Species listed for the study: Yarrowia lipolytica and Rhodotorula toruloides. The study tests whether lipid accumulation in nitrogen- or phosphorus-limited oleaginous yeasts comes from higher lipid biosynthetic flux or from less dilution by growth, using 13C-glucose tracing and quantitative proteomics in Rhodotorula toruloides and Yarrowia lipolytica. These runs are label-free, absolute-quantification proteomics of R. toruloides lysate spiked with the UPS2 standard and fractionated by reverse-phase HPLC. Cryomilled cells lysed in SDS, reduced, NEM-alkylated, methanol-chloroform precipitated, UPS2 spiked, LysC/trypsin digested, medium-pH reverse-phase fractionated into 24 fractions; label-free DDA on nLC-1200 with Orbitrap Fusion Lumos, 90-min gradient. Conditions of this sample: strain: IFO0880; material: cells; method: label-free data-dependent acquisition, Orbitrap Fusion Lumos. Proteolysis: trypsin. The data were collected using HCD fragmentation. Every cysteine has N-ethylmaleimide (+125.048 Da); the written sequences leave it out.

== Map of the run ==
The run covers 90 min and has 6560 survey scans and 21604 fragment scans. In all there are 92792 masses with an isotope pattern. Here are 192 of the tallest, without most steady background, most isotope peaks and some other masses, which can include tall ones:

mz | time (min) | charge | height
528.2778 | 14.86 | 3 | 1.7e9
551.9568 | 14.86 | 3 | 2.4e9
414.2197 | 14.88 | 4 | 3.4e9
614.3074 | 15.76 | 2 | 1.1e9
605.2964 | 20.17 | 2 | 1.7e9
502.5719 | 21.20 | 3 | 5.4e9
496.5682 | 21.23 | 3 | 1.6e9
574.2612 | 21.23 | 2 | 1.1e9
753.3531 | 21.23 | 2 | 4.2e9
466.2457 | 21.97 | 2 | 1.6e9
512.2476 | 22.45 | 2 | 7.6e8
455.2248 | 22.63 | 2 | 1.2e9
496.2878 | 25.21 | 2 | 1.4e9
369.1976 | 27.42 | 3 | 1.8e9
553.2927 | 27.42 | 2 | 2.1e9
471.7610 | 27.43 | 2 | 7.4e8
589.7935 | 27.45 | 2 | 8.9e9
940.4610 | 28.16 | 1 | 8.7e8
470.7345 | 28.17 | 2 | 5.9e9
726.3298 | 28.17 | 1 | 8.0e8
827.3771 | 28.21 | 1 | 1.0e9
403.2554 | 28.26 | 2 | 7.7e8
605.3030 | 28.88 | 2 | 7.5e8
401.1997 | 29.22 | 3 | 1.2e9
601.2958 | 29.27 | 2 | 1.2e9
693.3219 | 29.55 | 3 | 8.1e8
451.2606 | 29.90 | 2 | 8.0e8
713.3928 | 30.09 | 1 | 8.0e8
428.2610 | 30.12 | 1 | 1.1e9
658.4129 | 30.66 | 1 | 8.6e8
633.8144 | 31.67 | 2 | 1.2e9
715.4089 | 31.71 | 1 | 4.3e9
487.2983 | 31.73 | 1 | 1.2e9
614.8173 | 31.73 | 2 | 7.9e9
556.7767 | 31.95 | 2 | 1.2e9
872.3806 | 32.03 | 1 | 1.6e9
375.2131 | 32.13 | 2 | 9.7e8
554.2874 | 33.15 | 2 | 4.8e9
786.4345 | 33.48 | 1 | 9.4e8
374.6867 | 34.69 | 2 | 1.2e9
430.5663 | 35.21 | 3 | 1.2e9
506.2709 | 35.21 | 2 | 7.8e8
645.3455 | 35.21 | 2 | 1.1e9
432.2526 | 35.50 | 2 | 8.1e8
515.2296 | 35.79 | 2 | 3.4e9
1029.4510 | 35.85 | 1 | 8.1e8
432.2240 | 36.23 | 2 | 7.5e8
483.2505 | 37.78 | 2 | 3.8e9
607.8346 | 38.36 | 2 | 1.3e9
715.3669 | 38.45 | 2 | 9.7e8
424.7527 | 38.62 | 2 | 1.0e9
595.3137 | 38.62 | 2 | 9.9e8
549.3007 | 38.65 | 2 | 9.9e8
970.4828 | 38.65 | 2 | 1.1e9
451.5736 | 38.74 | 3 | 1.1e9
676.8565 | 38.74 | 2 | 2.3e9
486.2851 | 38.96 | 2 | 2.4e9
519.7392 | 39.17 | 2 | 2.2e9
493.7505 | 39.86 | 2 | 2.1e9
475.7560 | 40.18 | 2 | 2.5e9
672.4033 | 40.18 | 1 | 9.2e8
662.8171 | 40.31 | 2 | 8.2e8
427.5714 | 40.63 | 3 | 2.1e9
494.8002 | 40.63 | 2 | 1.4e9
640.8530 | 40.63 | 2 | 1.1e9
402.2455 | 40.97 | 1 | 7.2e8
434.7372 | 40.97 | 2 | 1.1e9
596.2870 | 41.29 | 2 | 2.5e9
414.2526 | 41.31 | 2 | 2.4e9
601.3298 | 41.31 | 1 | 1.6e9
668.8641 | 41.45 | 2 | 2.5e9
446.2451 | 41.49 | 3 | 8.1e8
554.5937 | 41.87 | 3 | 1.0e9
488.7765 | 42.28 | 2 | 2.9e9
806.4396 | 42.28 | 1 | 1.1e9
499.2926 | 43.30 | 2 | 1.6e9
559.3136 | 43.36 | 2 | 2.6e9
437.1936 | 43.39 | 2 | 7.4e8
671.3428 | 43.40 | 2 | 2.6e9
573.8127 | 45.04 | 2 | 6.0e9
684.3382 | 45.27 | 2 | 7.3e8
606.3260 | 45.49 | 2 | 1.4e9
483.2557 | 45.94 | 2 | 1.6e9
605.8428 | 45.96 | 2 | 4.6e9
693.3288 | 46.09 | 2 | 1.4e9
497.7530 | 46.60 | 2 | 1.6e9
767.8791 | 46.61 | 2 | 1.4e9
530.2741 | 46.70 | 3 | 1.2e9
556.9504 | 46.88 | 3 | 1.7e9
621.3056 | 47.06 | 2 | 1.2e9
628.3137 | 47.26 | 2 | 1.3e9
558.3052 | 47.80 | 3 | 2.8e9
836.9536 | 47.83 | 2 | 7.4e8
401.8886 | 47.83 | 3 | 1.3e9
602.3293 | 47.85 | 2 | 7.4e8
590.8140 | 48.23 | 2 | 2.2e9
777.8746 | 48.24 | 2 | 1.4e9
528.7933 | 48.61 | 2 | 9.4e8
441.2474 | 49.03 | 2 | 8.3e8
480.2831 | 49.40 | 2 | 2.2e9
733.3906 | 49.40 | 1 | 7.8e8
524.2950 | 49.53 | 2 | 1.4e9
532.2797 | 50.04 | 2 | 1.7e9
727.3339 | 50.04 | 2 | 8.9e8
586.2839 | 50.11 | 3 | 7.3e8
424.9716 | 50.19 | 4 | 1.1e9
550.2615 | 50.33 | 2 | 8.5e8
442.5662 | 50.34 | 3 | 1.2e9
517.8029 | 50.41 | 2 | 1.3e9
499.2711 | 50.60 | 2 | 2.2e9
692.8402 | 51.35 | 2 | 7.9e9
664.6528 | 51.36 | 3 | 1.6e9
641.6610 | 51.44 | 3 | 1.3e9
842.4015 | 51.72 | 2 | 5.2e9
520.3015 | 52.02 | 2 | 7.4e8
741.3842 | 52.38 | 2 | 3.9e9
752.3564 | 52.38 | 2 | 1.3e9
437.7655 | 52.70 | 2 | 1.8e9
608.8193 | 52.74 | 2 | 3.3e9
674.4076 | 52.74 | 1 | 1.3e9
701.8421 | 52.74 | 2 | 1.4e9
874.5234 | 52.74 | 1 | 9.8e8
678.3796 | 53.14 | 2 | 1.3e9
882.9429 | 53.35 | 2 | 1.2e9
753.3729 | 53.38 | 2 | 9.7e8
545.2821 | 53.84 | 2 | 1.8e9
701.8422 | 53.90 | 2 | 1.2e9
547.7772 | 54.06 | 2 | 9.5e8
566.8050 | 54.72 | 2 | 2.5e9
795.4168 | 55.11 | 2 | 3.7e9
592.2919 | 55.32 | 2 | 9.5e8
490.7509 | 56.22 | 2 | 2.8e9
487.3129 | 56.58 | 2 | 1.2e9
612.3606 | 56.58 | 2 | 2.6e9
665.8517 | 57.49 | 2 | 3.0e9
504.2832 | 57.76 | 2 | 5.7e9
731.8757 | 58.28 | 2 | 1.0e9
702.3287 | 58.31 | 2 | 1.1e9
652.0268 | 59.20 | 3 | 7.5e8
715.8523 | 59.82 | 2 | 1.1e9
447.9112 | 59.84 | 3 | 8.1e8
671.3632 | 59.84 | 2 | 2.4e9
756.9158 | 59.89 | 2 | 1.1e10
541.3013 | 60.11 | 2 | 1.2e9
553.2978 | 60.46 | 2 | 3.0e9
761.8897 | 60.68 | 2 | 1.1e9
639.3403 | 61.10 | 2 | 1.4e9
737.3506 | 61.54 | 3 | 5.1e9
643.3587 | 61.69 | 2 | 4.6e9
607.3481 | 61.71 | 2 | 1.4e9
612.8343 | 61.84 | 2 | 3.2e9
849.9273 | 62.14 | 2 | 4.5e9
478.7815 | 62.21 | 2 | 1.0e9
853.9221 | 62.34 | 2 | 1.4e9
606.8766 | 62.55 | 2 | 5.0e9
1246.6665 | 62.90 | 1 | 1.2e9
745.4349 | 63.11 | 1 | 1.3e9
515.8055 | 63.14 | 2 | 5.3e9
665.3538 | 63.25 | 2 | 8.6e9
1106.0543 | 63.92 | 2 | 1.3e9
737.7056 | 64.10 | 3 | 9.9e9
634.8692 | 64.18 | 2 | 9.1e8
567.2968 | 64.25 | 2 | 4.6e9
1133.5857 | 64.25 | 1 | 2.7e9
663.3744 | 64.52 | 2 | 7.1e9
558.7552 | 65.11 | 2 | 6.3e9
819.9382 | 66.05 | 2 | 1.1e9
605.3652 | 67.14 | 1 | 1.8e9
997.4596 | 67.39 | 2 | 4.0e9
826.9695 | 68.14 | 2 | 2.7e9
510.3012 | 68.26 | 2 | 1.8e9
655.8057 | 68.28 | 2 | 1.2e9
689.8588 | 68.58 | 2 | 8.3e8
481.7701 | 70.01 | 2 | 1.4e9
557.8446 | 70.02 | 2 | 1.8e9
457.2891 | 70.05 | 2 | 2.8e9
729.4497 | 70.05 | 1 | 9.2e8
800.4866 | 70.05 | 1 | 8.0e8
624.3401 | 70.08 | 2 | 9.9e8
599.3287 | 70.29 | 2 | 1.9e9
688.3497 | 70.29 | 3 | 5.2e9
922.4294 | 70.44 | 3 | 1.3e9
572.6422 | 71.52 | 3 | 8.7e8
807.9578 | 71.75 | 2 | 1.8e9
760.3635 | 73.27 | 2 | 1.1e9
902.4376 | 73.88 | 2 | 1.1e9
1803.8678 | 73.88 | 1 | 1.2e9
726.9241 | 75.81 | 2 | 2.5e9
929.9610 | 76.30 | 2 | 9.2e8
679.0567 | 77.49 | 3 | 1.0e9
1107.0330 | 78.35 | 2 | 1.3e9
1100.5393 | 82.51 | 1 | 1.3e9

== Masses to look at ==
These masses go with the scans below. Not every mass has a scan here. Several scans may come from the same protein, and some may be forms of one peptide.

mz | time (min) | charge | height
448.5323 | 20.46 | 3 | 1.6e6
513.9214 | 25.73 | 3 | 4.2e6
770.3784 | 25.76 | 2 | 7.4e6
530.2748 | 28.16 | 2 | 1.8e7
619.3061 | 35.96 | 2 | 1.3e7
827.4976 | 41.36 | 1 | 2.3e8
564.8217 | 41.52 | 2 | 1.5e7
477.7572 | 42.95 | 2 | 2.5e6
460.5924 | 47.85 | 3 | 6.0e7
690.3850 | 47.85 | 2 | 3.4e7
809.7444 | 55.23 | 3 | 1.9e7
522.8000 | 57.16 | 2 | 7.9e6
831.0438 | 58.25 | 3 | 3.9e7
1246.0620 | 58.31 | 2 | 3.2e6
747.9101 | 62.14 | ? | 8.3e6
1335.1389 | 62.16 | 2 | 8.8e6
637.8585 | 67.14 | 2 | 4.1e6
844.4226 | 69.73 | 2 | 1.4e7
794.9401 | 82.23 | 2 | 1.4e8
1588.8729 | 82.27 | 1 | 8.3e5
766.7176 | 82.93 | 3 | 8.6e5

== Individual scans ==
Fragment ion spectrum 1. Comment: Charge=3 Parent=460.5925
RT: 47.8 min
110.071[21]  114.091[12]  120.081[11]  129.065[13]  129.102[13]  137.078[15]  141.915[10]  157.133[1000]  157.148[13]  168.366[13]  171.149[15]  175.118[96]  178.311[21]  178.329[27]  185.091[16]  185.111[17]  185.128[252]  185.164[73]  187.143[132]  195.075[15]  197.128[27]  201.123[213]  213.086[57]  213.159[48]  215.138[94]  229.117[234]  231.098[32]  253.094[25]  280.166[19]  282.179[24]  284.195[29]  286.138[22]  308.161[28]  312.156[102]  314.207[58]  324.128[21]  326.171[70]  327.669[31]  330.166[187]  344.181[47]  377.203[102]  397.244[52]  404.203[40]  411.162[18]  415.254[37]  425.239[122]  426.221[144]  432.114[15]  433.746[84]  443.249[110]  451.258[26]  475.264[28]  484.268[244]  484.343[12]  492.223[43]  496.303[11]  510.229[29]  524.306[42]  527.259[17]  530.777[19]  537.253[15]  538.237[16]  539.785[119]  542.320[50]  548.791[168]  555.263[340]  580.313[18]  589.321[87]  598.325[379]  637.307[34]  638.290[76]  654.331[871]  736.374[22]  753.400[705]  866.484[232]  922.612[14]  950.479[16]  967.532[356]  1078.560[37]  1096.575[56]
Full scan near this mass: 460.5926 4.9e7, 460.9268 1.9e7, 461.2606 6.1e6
Peak labels: 175.12 [y1 +R], 426.22 [y3 +NH], 555.26 [y4 +E], 654.33 [y5 +V], 327.67 [y5^2], 753.40 [y6 +V], 377.20 [y6^2], 866.48 [y7 +L], 433.75 [y7^2], 967.53 [y8 +T], 484.27 [y8^2], 1096.58 [y9 +E], 548.79 [y9^2], 598.33 [y10^2 +V], 185.13 [b2 +AI], 284.20 [b3 +V], 537.25 [y4-18], 538.24 [y4-17], 637.31 [y5-17], 736.37 [y6-17], 475.26 [y8-18^2], 1078.56 [y9-18], 539.79 [y9-18^2], 589.32 [y10-18^2], 157.13 [a2], 185.16 [internal IV-28], 187.14 [internal TL-28], 197.13 [internal TL-18], 201.12 [internal VE-28], 213.09 [internal ET-18], 213.16 [internal IV], 215.14 [internal TL], 229.12 [internal VE], 231.10 [internal ET], 312.16 [internal VET-18], 314.21 [internal TLV], 326.17 [internal ETL-18], 330.17 [internal VET], 344.18 [internal ETL], 443.25 [internal IVET], 110.07 [Imm-H]
Rank 1: AIVETLVVENHR
How sure: 0.99
Alternative assignments: none in contention
Source protein: BY PROTMAP: gi|647403067|emb|CDR49241.1| RHTO0S24e01596g1_1 [Rhodosporidium toruloides] (FGENESH: predicted gene_9.455, A0A0K3CJY3)

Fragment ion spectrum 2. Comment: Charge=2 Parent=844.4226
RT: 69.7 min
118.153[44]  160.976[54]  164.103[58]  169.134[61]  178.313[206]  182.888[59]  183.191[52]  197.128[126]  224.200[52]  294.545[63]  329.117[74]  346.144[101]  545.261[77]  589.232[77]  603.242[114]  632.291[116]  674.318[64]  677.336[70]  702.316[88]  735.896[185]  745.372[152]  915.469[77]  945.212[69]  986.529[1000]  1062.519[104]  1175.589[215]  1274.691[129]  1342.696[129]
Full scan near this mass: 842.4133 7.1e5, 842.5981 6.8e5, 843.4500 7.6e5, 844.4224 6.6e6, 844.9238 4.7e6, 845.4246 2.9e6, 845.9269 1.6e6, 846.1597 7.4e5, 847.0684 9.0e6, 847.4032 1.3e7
Peak labels: -
Rank 1: no peptide assigned

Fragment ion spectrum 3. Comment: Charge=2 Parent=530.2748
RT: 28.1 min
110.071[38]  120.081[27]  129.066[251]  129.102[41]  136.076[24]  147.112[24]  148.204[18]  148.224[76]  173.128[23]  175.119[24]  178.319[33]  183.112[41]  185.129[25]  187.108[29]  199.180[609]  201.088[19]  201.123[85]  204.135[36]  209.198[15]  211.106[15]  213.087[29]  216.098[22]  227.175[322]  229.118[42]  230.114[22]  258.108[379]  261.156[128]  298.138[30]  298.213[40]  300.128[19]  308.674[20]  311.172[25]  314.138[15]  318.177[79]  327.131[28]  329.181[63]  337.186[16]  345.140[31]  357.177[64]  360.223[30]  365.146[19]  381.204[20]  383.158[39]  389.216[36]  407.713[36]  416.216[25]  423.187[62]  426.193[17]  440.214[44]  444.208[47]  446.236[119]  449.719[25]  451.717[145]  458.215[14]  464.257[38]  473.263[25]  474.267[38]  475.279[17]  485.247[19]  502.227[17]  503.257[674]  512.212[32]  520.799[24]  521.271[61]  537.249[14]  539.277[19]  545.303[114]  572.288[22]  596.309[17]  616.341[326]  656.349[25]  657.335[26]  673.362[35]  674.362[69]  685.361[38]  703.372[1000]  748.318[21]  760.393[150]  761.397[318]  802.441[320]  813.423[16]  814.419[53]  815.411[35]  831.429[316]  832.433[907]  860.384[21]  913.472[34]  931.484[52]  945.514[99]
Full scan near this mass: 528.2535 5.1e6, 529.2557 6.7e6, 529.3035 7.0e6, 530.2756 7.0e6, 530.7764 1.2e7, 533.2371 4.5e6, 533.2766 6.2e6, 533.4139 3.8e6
Peak labels: 147.11 [y1 +K], 204.14 [y2 +G], 261.16 [y3 +G], 318.18 [y4 +G], 389.22 [y5 +A], 446.24 [y6 +G], 503.26 [y7 +G], 616.34 [y8 +L], 308.67 [y8^2], 703.37 [y9 +S], 802.44 [y10 +V], 931.48 [y11 +E], 129.07 [b2 +GA], 258.11 [b3 +E], 357.18 [b4 +V], 444.21 [b5 +S], 129.10 [y1-18], 187.11 [y2-17], 685.36 [y9-18], 913.47 [y11-18], 596.31 [b7-18], 230.11 [a3], 329.18 [a4], 416.22 [a5], 521.27 [p-18^2], 173.13 [internal SL-28], 183.11 [internal SL-18], 201.09 [internal AE], 201.12 [internal SL], 211.11 [internal EV-18], 229.12 [internal EV]
Rank 1: GAEVSLGGAGGGK
How sure: 0.99
Alternative assignments: none in contention
Source protein: BY PROTMAP: gi|647403067|emb|CDR49241.1| RHTO0S24e01596g1_1 [Rhodosporidium toruloides] (FGENESH: predicted gene_9.455, A0A0K3CJY3)

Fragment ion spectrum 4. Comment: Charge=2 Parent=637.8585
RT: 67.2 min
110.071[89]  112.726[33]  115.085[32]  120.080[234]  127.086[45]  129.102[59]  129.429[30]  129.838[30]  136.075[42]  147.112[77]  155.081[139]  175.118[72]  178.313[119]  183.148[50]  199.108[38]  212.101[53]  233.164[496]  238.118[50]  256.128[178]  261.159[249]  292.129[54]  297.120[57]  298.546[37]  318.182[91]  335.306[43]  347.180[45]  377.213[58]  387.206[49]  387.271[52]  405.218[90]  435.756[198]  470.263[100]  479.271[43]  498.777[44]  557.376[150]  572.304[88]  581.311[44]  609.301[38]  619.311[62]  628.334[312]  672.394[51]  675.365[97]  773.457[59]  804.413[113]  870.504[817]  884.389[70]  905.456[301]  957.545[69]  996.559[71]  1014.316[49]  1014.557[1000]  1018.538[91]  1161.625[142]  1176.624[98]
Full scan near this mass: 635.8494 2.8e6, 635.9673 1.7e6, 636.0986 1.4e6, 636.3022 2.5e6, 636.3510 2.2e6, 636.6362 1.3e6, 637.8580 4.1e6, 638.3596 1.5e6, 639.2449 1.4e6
Peak labels: 175.12 [y1 +R], 387.27 [y3 +LV], 557.38 [y5 +GI], 773.46 [y7 +TD], 870.50 [y8 +P], 435.76 [y8^2], 957.55 [y9 +S], 479.27 [y9^2], 1014.56 [y10 +G], 1161.63 [y11 +F], 581.31 [y11^2], 261.16 [b2 +IF], 318.18 [b3 +G], 405.22 [b4 +S], 470.26 [y9-18^2], 498.78 [y10-18^2], 572.30 [y11-18^2], 387.21 [b4-18], 233.16 [a2], 199.11 [internal PT], 292.13 [internal FGS], 120.08 [Imm-F]
Rank 1: IFGSPTDGILVR
How sure: 0.99
Alternative assignments: none in contention
Source protein: non-specific serine/threonine protein kinase (FGENESH: predicted gene_3.508, A0A0K3CG73)

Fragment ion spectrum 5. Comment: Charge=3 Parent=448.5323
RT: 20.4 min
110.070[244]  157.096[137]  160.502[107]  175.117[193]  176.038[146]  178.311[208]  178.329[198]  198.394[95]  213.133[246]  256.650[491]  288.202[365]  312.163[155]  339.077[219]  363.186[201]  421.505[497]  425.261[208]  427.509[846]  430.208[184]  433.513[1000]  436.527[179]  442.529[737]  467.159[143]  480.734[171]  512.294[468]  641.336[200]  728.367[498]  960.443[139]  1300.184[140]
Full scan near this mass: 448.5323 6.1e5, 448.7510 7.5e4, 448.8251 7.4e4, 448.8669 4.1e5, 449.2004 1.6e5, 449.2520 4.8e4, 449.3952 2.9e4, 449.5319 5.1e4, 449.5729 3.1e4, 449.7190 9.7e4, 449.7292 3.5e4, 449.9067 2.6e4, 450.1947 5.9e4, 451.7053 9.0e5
Peak labels: 175.12 [y1 +R], 288.20 [y2 +L], 425.26 [y3 +H], 213.13 [y3^2], 512.29 [y4 +S], 256.65 [y4^2], 641.34 [y5 +E], 728.37 [y6 +S], 430.21 [y7^2 +M], 480.73 [y8^2 +T], 312.16 [y5-18^2], 110.07 [Imm-H]
Rank 1: CH(+15.99)TMSESHLR selected as M+2
How sure: 0.90
Alternative assignments: none in contention
Source protein: Domain of Kin17 curved DNA-binding protein-domain containing protein (AAT19DRAFT_9485, A0A2T0A2B7)

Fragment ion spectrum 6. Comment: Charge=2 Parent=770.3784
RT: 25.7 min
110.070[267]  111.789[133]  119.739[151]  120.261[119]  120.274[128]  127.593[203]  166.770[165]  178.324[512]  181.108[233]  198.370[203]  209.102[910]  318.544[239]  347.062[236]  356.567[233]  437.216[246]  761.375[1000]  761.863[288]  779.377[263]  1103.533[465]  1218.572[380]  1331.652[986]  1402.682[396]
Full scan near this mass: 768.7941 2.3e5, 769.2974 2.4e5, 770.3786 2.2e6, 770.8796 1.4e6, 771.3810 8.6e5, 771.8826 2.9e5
Peak labels: 761.38 [y7], 1103.53 [y10 +NEV], 1218.57 [y11 +D], 1331.65 [y12 +L], 1402.68 [y13 +A], 209.10 [b2 +HA], 437.22 [b4 +LD], 779.38 [b7 +NEV], 181.11 [a2], 761.86 [p-17^2], 110.07 [Imm-H]
Rank 1: HALDNEVNNSAVTR
How sure: 0.90
Alternative assignments: none in contention
Source protein: P-type phospholipid transporter (FGENESH: predicted gene_10.105, A0A0K3CL41)

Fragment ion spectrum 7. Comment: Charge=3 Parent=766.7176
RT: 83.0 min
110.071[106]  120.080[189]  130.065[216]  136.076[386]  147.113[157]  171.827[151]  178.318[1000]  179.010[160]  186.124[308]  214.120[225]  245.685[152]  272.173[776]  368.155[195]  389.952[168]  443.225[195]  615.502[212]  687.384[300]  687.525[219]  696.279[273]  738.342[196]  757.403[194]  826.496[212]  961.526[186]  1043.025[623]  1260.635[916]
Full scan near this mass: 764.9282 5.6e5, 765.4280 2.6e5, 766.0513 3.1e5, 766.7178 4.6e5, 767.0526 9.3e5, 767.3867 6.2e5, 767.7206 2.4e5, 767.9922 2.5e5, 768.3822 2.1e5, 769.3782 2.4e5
Peak labels: -
Rank 1: not identified

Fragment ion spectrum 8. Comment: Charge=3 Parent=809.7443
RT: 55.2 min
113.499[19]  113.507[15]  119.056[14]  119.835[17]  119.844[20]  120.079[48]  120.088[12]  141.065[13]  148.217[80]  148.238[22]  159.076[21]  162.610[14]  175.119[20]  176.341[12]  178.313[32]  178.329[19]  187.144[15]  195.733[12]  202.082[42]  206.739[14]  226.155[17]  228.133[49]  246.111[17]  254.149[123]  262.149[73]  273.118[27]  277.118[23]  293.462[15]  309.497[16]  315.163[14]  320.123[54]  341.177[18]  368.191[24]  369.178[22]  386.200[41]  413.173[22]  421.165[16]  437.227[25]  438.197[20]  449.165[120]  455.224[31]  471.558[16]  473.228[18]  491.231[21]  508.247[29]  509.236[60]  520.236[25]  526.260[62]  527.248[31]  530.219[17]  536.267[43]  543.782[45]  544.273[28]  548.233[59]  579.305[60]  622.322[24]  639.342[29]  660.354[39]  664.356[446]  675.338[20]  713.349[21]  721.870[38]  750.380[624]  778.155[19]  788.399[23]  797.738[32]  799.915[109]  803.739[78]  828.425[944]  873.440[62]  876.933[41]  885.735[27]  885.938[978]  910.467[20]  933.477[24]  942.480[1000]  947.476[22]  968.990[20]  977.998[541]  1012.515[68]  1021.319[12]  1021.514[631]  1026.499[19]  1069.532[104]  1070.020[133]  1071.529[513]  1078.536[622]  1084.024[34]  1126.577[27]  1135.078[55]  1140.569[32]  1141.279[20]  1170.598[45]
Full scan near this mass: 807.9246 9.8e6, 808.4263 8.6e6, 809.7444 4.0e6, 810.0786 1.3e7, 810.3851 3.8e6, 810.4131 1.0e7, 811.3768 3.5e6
Peak labels: 175.12 [y1 +R], 262.15 [y2 +S], 873.44 [y8], 437.23 [y8^2], 543.78 [y10^2 +GR], 579.31 [y11^2 +A], 664.36 [y13^2 +GI], 721.87 [y14^2 +D], 750.38 [y15^2 +G], 799.92 [y16^2 +V], 828.43 [y17^2 +G], 885.94 [y18^2 +D], 942.48 [y19^2 +L], 978.00 [y20^2 +A], 1021.51 [y21^2 +S], 1078.54 [y22^2 +N], 1135.08 [y23^2 +I], 159.08 [b2 +GT], 386.20 [b4 +IN], 544.27 [b6 +SA], 1012.52 [y9-17], 1069.53 [y10-17], 1140.57 [y11-17], 876.93 [y18-18^2], 933.48 [y19-18^2], 968.99 [y20-18^2], 1070.02 [y22-17^2], 141.07 [b2-18], 254.15 [b3-18], 368.19 [b4-18], 369.18 [b4-17], 455.22 [b5-18], 526.26 [b6-18], 527.25 [b6-17], 639.34 [b7-18], 910.47 [b10-18], 803.74 [p-18^3], 202.08 [internal NS], 228.13 [internal IN], 273.12 [internal NSA], 315.16 [internal INS]
Rank 1: GTINSALDGVGDGIAGRPQGTVESR
How sure: 0.99
Alternative assignments: none in contention
Source protein: P-type phospholipid transporter (FGENESH: predicted gene_10.105, A0A0K3CL41)

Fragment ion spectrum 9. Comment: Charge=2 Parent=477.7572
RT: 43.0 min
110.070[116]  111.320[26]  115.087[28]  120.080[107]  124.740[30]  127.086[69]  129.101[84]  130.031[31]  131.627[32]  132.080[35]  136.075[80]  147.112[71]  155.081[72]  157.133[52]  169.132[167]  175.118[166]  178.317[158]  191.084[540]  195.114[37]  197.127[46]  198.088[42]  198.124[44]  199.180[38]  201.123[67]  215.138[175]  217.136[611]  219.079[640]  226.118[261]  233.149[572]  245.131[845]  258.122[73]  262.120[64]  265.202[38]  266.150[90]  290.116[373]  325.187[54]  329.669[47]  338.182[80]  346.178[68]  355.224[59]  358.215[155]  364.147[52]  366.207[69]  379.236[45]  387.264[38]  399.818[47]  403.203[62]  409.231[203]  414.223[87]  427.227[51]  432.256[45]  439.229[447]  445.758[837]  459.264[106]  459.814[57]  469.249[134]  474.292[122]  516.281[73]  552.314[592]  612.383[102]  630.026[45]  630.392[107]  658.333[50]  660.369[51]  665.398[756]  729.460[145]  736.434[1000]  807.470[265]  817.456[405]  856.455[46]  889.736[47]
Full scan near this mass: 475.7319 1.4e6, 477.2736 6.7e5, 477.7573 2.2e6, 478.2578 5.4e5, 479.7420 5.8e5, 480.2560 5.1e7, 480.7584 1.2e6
Peak labels: 175.12 [y1 +R], 338.18 [y2 +Y], 439.23 [y3 +T], 552.31 [y4 +L], 665.40 [y5 +L], 736.43 [y6 +A], 807.47 [y7 +A], 219.08 [b2 +M(+15.99)A], 290.12 [b3 +A], 403.20 [b4 +L], 516.28 [b5 +L], 155.08 [b2-64], 226.12 [b3-64], 191.08 [a2], 262.12 [a3], 445.76 [p-64^2], 469.25 [p-17^2], 197.13 [internal LT-18], 215.14 [internal LT], 136.08 [Imm-Y]
Rank 1: M(+15.99)AALLTYR
How sure: 0.99
Alternative assignments: none in contention
Source protein: Alpha/Beta hydrolase fold (AAT19DRAFT_12513, A0A2T0AGH7)

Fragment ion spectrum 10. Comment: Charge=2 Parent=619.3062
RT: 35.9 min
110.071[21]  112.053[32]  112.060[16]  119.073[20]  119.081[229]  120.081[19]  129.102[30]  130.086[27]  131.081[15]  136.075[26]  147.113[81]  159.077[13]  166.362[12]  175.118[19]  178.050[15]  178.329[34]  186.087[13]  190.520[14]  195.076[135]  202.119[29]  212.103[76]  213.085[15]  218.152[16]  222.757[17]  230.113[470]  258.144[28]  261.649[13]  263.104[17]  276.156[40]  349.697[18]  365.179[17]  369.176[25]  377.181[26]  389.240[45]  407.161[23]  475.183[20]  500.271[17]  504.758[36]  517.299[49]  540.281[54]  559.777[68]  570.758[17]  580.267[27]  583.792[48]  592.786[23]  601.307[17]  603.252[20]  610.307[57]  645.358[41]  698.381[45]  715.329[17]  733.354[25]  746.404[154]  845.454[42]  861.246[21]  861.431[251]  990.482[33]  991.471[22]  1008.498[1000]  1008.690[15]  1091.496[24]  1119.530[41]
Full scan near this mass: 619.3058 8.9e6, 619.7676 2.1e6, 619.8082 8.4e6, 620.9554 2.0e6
Peak labels: 147.11 [y1 +K], 276.16 [y2 +Q(+0.98)], 389.24 [y3 +L], 517.30 [y4 +Q], 645.36 [y5 +Q], 746.40 [y6 +T], 861.43 [y7 +D], 1008.50 [y8 +F], 504.76 [y8^2], 230.11 [b2 +TQ], 377.18 [b3 +F], 1091.50 [b9], 129.10 [y1-18], 130.09 [y1-17], 258.14 [y2-18], 500.27 [y4-17], 990.48 [y8-18], 991.47 [y8-17], 1119.53 [y9-17], 559.78 [y9-18^2], 212.10 [b2-18], 213.09 [b2-17], 475.18 [b4-17], 202.12 [a2], 610.31 [p-18^2], 263.10 [internal FD], 120.08 [Imm-F]
Rank 1: TQFDTQQLQ(+0.98)K
How sure: 0.99
Alternative assignments: none in contention
Source protein: serine--tRNA ligase (RHTO0S_05e07316g, A0A061B197)

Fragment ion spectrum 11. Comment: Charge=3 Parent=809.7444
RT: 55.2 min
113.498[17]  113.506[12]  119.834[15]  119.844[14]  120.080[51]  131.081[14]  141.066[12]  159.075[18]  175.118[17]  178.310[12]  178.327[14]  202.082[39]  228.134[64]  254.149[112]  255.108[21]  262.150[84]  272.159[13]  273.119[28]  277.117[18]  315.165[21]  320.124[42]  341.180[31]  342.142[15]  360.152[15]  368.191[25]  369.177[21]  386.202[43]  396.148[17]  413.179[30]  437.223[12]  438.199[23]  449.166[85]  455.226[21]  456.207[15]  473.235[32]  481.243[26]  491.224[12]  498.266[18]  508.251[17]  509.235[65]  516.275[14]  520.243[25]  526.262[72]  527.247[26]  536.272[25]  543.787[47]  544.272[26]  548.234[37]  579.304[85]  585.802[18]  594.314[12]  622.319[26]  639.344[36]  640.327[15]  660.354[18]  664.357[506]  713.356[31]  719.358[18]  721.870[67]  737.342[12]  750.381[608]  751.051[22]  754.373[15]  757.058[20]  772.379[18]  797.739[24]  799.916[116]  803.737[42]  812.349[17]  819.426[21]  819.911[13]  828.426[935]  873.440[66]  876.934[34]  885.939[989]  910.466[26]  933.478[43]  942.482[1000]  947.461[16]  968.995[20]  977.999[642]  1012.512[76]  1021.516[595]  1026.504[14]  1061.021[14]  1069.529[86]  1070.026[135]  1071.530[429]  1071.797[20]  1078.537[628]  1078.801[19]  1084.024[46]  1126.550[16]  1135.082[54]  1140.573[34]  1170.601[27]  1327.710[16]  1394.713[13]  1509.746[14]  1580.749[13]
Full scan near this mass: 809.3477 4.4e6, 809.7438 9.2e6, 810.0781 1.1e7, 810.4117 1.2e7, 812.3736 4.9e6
Same precursor as scan 8 and at about the same time. The peaks in common include that scan's y16^2, y17^2, y18^2, y19^2, y20^2, y21^2, y22^2 and y23^2.
Peak labels: 175.12 [y1 +R], 262.15 [y2 +S], 873.44 [y8], 437.22 [y8^2], 543.79 [y10^2 +GR], 579.30 [y11^2 +A], 1327.71 [y13 +GI], 664.36 [y13^2], 721.87 [y14^2 +D], 750.38 [y15^2 +G], 799.92 [y16^2 +V], 828.43 [y17^2 +G], 885.94 [y18^2 +D], 942.48 [y19^2 +L], 978.00 [y20^2 +A], 1021.52 [y21^2 +S], 1078.54 [y22^2 +N], 719.36 [y22^3], 1135.08 [y23^2 +I], 757.06 [y23^3], 159.08 [b2 +GT], 272.16 [b3 +I], 386.20 [b4 +N], 473.24 [b5 +S], 544.27 [b6 +A], 772.38 [b8 +LD], 1012.51 [y9-17], 1069.53 [y10-17], 1140.57 [y11-17], 713.36 [y14-17^2], 819.43 [y17-18^2], 819.91 [y17-17^2], 876.93 [y18-18^2], 933.48 [y19-18^2], 969.00 [y20-18^2], 1070.03 [y22-17^2], 141.07 [b2-18], 254.15 [b3-18], 368.19 [b4-18], 369.18 [b4-17], 455.23 [b5-18], 456.21 [b5-17], 526.26 [b6-18], 527.25 [b6-17], 639.34 [b7-18], 640.33 [b7-17], 754.37 [b8-18], 910.47 [b10-18], 131.08 [a2], 516.28 [a6], 803.74 [p-18^3], 202.08 [internal NS], 228.13 [internal IN], 255.11 [internal NSA-18], 273.12 [internal NSA], 315.17 [internal INS]
Rank 1: GTINSALDGVGDGIAGRPQGTVESR
How sure: 0.99
Alternative assignments: none in contention
Source protein: P-type phospholipid transporter (FGENESH: predicted gene_10.105, A0A0K3CL41)

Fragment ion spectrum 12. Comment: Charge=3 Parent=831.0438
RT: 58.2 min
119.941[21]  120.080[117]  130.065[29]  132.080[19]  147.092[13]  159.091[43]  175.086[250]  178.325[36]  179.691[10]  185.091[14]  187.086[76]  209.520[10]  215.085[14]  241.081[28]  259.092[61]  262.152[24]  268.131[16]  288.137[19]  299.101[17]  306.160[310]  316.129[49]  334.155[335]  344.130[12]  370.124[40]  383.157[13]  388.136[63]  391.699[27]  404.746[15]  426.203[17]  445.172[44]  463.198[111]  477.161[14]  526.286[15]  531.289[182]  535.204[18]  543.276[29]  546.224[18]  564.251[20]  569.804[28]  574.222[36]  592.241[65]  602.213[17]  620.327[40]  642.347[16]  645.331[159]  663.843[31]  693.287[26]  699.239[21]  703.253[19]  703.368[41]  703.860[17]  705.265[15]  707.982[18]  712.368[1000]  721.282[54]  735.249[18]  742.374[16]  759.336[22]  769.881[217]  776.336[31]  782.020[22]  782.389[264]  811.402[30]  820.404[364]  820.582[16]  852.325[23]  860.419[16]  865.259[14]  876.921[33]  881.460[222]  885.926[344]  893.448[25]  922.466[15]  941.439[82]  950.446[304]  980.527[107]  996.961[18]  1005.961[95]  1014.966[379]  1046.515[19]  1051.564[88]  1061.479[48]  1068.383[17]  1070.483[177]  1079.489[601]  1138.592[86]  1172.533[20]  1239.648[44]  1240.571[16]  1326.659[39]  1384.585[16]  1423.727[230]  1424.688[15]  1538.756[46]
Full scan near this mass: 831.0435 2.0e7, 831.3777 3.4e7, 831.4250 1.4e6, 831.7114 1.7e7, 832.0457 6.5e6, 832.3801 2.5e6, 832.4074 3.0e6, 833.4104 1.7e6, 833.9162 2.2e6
Peak labels: 262.15 [y2 +SR], 531.29 [y5 +PTA], 645.33 [y6 +N], 782.39 [y7 +H], 391.70 [y7^2], 881.46 [y8 +V], 980.53 [y9 +V], 1051.56 [y10 +A], 526.29 [y10^2], 1138.59 [y11 +S], 569.80 [y11^2], 1239.65 [y12 +T], 620.33 [y12^2], 663.84 [y13^2 +S], 1423.73 [y14 +P], 712.37 [y14^2], 1538.76 [y15 +D], 769.88 [y15^2], 820.40 [y16^2 +T], 885.93 [y17^2 +M], 950.45 [y18^2 +E], 1014.97 [y19^2 +E], 1079.49 [y20^2 +E], 1172.53 [y21^2 +W], 782.02 [y21^3], 334.16 [b2 +FW], 463.20 [b3 +E], 592.24 [b4 +E], 721.28 [b5 +E], 852.33 [b6 +M], 703.37 [y14-18^2], 703.86 [y14-17^2], 811.40 [y16-18^2], 876.92 [y17-18^2], 941.44 [y18-18^2], 1005.96 [y19-18^2], 1070.48 [y20-18^2], 306.16 [a2], 693.29 [a5], 185.09 [internal PS], 241.08 [internal EE-18], 259.09 [internal EE], 316.13 [internal WE], 370.12 [internal EEE-18], 388.14 [internal EEE], 445.17 [internal WEE], 477.16 [internal EMTD], 543.28 [internal PSTSAV], 120.08 [Imm-F], 159.09 [Imm-W]
Rank 1: FWEEEMTDPSTSAVVHNPTASR
How sure: 0.99
Alternative assignments: none in contention
Source protein: BY PROTMAP: gi|647403067|emb|CDR49241.1| RHTO0S24e01596g1_1 [Rhodosporidium toruloides] (FGENESH: predicted gene_9.455, A0A0K3CJY3)

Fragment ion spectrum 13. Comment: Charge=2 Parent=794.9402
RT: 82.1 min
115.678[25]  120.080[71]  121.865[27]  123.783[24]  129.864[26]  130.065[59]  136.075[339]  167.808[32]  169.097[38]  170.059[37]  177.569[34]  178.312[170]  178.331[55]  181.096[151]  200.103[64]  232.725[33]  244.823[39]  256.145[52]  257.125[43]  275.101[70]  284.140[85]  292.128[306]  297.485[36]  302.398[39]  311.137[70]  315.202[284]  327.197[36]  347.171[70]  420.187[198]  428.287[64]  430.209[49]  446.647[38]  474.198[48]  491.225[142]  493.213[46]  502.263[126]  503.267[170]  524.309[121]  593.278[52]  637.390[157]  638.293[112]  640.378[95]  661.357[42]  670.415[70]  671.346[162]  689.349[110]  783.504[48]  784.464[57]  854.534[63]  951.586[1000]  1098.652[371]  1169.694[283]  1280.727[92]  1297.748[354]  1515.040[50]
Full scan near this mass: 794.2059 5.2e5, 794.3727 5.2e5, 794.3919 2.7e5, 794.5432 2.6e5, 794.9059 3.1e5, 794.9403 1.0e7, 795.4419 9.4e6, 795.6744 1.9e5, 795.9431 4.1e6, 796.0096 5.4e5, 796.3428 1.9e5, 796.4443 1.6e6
Peak labels: 315.20 [y3 +PAK], 428.29 [y4 +I], 670.42 [y6 +LE], 783.50 [y7 +L], 854.53 [y8 +A], 951.59 [y9 +P], 1098.65 [y10 +F], 1169.69 [y11 +A], 1297.75 [y12 +Q], 292.13 [b2 +YQ], 420.19 [b3 +Q], 491.23 [b4 +A], 638.29 [b5 +F], 1280.73 [y12-17], 640.38 [y12-18^2], 275.10 [b2-17], 474.20 [b4-17], 169.10 [internal PA], 200.10 [internal QA], 257.13 [internal QQ], 347.17 [internal QAF], 524.31 [internal PALLE], 637.39 [internal PALLEI], 120.08 [Imm-F], 136.08 [Imm-Y]
Rank 1: YQQAFPALLEIPAK
How sure: 0.99
Alternative assignments: none in contention
Source protein: V-type proton ATPase subunit F (FGENESH: predicted gene_8.237, A0A061AH36)

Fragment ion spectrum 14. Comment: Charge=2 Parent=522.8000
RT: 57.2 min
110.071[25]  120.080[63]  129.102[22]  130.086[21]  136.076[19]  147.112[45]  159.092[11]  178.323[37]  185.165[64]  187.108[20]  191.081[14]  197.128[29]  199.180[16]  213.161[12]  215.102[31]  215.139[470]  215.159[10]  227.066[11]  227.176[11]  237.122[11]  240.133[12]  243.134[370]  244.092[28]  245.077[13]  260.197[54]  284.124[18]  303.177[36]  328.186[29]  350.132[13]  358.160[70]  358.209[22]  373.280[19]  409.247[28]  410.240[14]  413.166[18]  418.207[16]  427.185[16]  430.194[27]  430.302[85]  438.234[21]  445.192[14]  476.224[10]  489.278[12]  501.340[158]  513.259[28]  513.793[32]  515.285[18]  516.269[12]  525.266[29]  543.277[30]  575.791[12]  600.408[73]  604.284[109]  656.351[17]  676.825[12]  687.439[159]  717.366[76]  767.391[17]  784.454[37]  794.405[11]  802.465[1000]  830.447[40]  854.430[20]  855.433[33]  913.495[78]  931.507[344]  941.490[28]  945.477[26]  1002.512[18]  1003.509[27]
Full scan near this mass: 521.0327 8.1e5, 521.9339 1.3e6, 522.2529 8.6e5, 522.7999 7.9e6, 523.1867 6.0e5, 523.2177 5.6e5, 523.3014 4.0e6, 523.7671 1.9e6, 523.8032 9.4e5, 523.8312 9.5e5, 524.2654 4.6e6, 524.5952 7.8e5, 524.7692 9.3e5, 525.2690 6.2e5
Peak labels: 147.11 [y1 +K], 260.20 [y2 +L], 373.28 [y3 +I], 430.30 [y4 +G], 501.34 [y5 +A], 600.41 [y6 +V], 687.44 [y7 +S], 802.47 [y8 +D], 931.51 [y9 +E], 243.13 [b2 +LE], 358.16 [b3 +D], 445.19 [b4 +S], 129.10 [y1-18], 130.09 [y1-17], 784.45 [y8-18], 913.50 [y9-18], 427.19 [b4-18], 767.39 [b8-18], 215.14 [a2], 513.79 [p-18^2], 187.11 [internal SV], 199.18 [internal IL-28], 227.07 [internal ED-18], 227.18 [internal IL], 245.08 [internal ED]
Rank 1: LEDSVAGILK
How sure: 0.99
Alternative assignments: none in contention
Source protein: Aflatoxin biosynthesis ketoreductase nor-1 (AAT19DRAFT_9464, A0A2T0A2A5)
Probable second peptide in the scan: VDIIWDQR/2 at m/z 522.78, with 215.10 [b2], 303.18 [y2], 328.19 [b3], 418.21 [y3], 604.28 [y4], 717.37 [y5], 830.45 [y6], 945.48 [y7]

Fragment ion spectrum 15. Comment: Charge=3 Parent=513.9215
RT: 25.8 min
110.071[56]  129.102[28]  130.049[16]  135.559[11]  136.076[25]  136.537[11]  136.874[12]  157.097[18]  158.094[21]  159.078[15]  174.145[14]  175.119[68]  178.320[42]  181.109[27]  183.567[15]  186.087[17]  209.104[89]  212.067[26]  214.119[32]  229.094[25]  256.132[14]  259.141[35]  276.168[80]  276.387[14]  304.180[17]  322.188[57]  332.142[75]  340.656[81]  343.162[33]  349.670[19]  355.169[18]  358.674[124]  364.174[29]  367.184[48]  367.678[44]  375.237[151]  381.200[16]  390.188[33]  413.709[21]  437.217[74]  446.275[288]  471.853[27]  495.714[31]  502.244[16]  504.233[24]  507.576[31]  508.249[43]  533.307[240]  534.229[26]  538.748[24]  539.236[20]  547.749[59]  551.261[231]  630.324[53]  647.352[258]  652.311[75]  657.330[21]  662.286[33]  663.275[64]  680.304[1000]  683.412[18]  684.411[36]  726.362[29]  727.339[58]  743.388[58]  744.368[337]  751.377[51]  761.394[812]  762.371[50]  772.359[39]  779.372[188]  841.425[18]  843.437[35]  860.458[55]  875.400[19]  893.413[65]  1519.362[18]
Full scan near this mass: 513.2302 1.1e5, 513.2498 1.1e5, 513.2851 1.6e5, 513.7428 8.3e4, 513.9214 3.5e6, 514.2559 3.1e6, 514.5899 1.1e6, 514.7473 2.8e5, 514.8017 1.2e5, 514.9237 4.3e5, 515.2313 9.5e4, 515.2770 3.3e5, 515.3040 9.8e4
The same neutral mass as scan 6, in a different charge state and at about the same time. Shared peaks include that scan's b2, b4 and b7.
Peak labels: 175.12 [y1 +R], 276.17 [y2 +T], 375.24 [y3 +V], 446.28 [y4 +A], 533.31 [y5 +S], 647.35 [y6 +N], 761.39 [y7 +N], 381.20 [y7^2], 860.46 [y8 +V], 209.10 [b2 +HA], 322.19 [b3 +L], 437.22 [b4 +D], 551.26 [b5 +N], 680.30 [b6 +E], 340.66 [b6^2], 779.37 [b7 +V], 390.19 [b7^2], 893.41 [b8 +N], 504.23 [b9^2 +N], 547.75 [b10^2 +S], 158.09 [y1-17], 259.14 [y2-17], 630.32 [y6-17], 743.39 [y7-18], 744.37 [y7-17], 843.44 [y8-17], 657.33 [y12-18^2], 304.18 [b3-18], 534.23 [b5-17], 662.29 [b6-18], 663.28 [b6-17], 332.14 [b6-17^2], 875.40 [b8-18], 538.75 [b10-18^2], 539.24 [b10-17^2], 181.11 [a2], 652.31 [a6], 751.38 [a7], 508.25 [p-17^3], 159.08 [internal SA], 214.12 [internal VN], 229.09 [internal NN], 343.16 [internal LDN], 110.07 [Imm-H]
Rank 1: HALDNEVNNSAVTR
How sure: 0.99
Alternative assignments: none in contention
Source protein: P-type phospholipid transporter (FGENESH: predicted gene_10.105, A0A0K3CL41)

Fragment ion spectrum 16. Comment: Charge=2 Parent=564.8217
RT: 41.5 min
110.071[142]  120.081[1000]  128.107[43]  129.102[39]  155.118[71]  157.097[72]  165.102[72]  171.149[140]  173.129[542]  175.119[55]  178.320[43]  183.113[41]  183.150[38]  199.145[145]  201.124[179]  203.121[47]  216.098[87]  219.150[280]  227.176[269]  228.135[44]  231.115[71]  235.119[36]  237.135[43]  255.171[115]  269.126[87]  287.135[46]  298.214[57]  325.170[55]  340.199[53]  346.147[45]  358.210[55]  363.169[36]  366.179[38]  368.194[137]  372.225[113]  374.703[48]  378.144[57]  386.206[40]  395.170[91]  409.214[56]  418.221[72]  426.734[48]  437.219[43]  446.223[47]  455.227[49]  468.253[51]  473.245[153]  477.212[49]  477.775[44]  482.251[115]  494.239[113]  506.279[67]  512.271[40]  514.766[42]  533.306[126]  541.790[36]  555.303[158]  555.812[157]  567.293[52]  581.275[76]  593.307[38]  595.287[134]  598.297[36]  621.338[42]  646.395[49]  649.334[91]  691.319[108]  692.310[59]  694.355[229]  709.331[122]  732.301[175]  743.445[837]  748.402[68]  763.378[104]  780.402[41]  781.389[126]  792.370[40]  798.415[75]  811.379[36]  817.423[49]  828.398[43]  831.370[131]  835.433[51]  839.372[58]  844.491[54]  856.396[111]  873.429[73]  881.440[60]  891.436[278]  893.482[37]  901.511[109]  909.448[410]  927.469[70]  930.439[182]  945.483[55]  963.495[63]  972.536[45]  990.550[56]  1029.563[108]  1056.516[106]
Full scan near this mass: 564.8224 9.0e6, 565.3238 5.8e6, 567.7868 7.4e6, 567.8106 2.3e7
Peak labels: 175.12 [y1 +R], 533.31 [y5], 646.40 [y6 +I], 743.45 [y7 +P], 372.23 [y7^2], 844.49 [y8 +T], 901.51 [y9 +G], 1029.56 [y11 +GA], 157.10 [b2 +VG], 228.14 [b3 +A], 386.21 [b5 +GT], 358.21 [y3-17], 477.78 [y10-18^2], 506.28 [y11-18^2], 368.19 [b5-18], 129.10 [a2], 555.81 [p-18^2], 287.14 [internal GAGT]
Rank 1: VGAGTPIGTISR
How sure: 0.99
Alternative assignments: none in contention
Source protein: non-specific serine/threonine protein kinase (FGENESH: predicted gene_3.508, A0A0K3CG73)
Probable second peptide in the scan: VVVVGDGACGK/2 at m/z 564.79, with 199.15 [b2], 298.21 [b3], 732.30 [y7], 831.37 [y8], 930.44 [y9]

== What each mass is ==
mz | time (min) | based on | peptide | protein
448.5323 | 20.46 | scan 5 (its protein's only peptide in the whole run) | CH(+15.99)TMSESHLR selected as M+2 | Domain of Kin17 curved DNA-binding protein-domain containing protein (A0A2T0A2B7) (rests on one peptide)
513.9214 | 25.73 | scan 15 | HALDNEVNNSAVTR | P-type phospholipid transporter (A0A0K3CL41)
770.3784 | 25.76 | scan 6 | HALDNEVNNSAVTR | P-type phospholipid transporter (A0A0K3CL41)
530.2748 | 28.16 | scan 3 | GAEVSLGGAGGGK | BY PROTMAP: gi|647403067|emb|CDR49241.1| RHTO0S24e01596g1_1 [Rhodosporidium toruloides] (A0A0K3CJY3)
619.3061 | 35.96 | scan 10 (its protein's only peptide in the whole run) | TQFDTQQLQ(+0.98)K | serine--tRNA ligase (A0A061B197) (rests on one peptide)
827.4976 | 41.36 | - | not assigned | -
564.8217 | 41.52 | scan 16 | VGAGTPIGTISR | non-specific serine/threonine protein kinase (A0A0K3CG73)
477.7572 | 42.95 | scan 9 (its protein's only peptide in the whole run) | M(+15.99)AALLTYR | Alpha/Beta hydrolase fold (A0A2T0AGH7) (rests on one peptide)
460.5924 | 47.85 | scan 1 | AIVETLVVENHR | BY PROTMAP: gi|647403067|emb|CDR49241.1| RHTO0S24e01596g1_1 [Rhodosporidium toruloides] (A0A0K3CJY3)
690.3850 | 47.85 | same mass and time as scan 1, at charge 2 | AIVETLVVENHR | BY PROTMAP: gi|647403067|emb|CDR49241.1| RHTO0S24e01596g1_1 [Rhodosporidium toruloides] (A0A0K3CJY3)
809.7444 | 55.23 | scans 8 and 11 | GTINSALDGVGDGIAGRPQGTVESR | P-type phospholipid transporter (A0A0K3CL41)
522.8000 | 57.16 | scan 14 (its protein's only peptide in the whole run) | LEDSVAGILK | Aflatoxin biosynthesis ketoreductase nor-1 (A0A2T0A2A5) (rests on one peptide)
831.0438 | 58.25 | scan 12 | FWEEEMTDPSTSAVVHNPTASR | BY PROTMAP: gi|647403067|emb|CDR49241.1| RHTO0S24e01596g1_1 [Rhodosporidium toruloides] (A0A0K3CJY3)
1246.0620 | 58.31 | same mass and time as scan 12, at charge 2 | FWEEEMTDPSTSAVVHNPTASR | BY PROTMAP: gi|647403067|emb|CDR49241.1| RHTO0S24e01596g1_1 [Rhodosporidium toruloides] (A0A0K3CJY3)
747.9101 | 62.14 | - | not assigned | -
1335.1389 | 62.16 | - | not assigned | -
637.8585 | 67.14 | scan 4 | IFGSPTDGILVR | non-specific serine/threonine protein kinase (A0A0K3CG73)
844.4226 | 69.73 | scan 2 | not assigned | -
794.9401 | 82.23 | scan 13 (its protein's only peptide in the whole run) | YQQAFPALLEIPAK | V-type proton ATPase subunit F (A0A061AH36) (rests on one peptide)
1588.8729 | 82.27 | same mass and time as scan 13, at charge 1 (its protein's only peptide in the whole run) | YQQAFPALLEIPAK | V-type proton ATPase subunit F (A0A061AH36) (rests on one peptide)
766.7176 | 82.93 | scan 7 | not assigned | -

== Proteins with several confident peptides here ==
- Scans 1, 3 and 12: 3 peptides of BY PROTMAP: gi|647403067|emb|CDR49241.1| RHTO0S24e01596g1_1 [Rhodosporidium toruloides] (FGENESH: predicted gene_9.455, A0A0K3CJY3). These scans cover residues 168-180, 493-514 and 1373-1384 of its 2101 residues.
- Scans 4 and 16: 2 peptides of non-specific serine/threonine protein kinase (FGENESH: predicted gene_3.508, A0A0K3CG73). These scans cover residues 541-552 and 731-742 of its 1062 residues.
- Scans 6, 8, 11 and 15: 2 peptides of P-type phospholipid transporter (FGENESH: predicted gene_10.105, A0A0K3CL41). These scans cover residues 265-278 and 1798-1822 of its 1858 residues.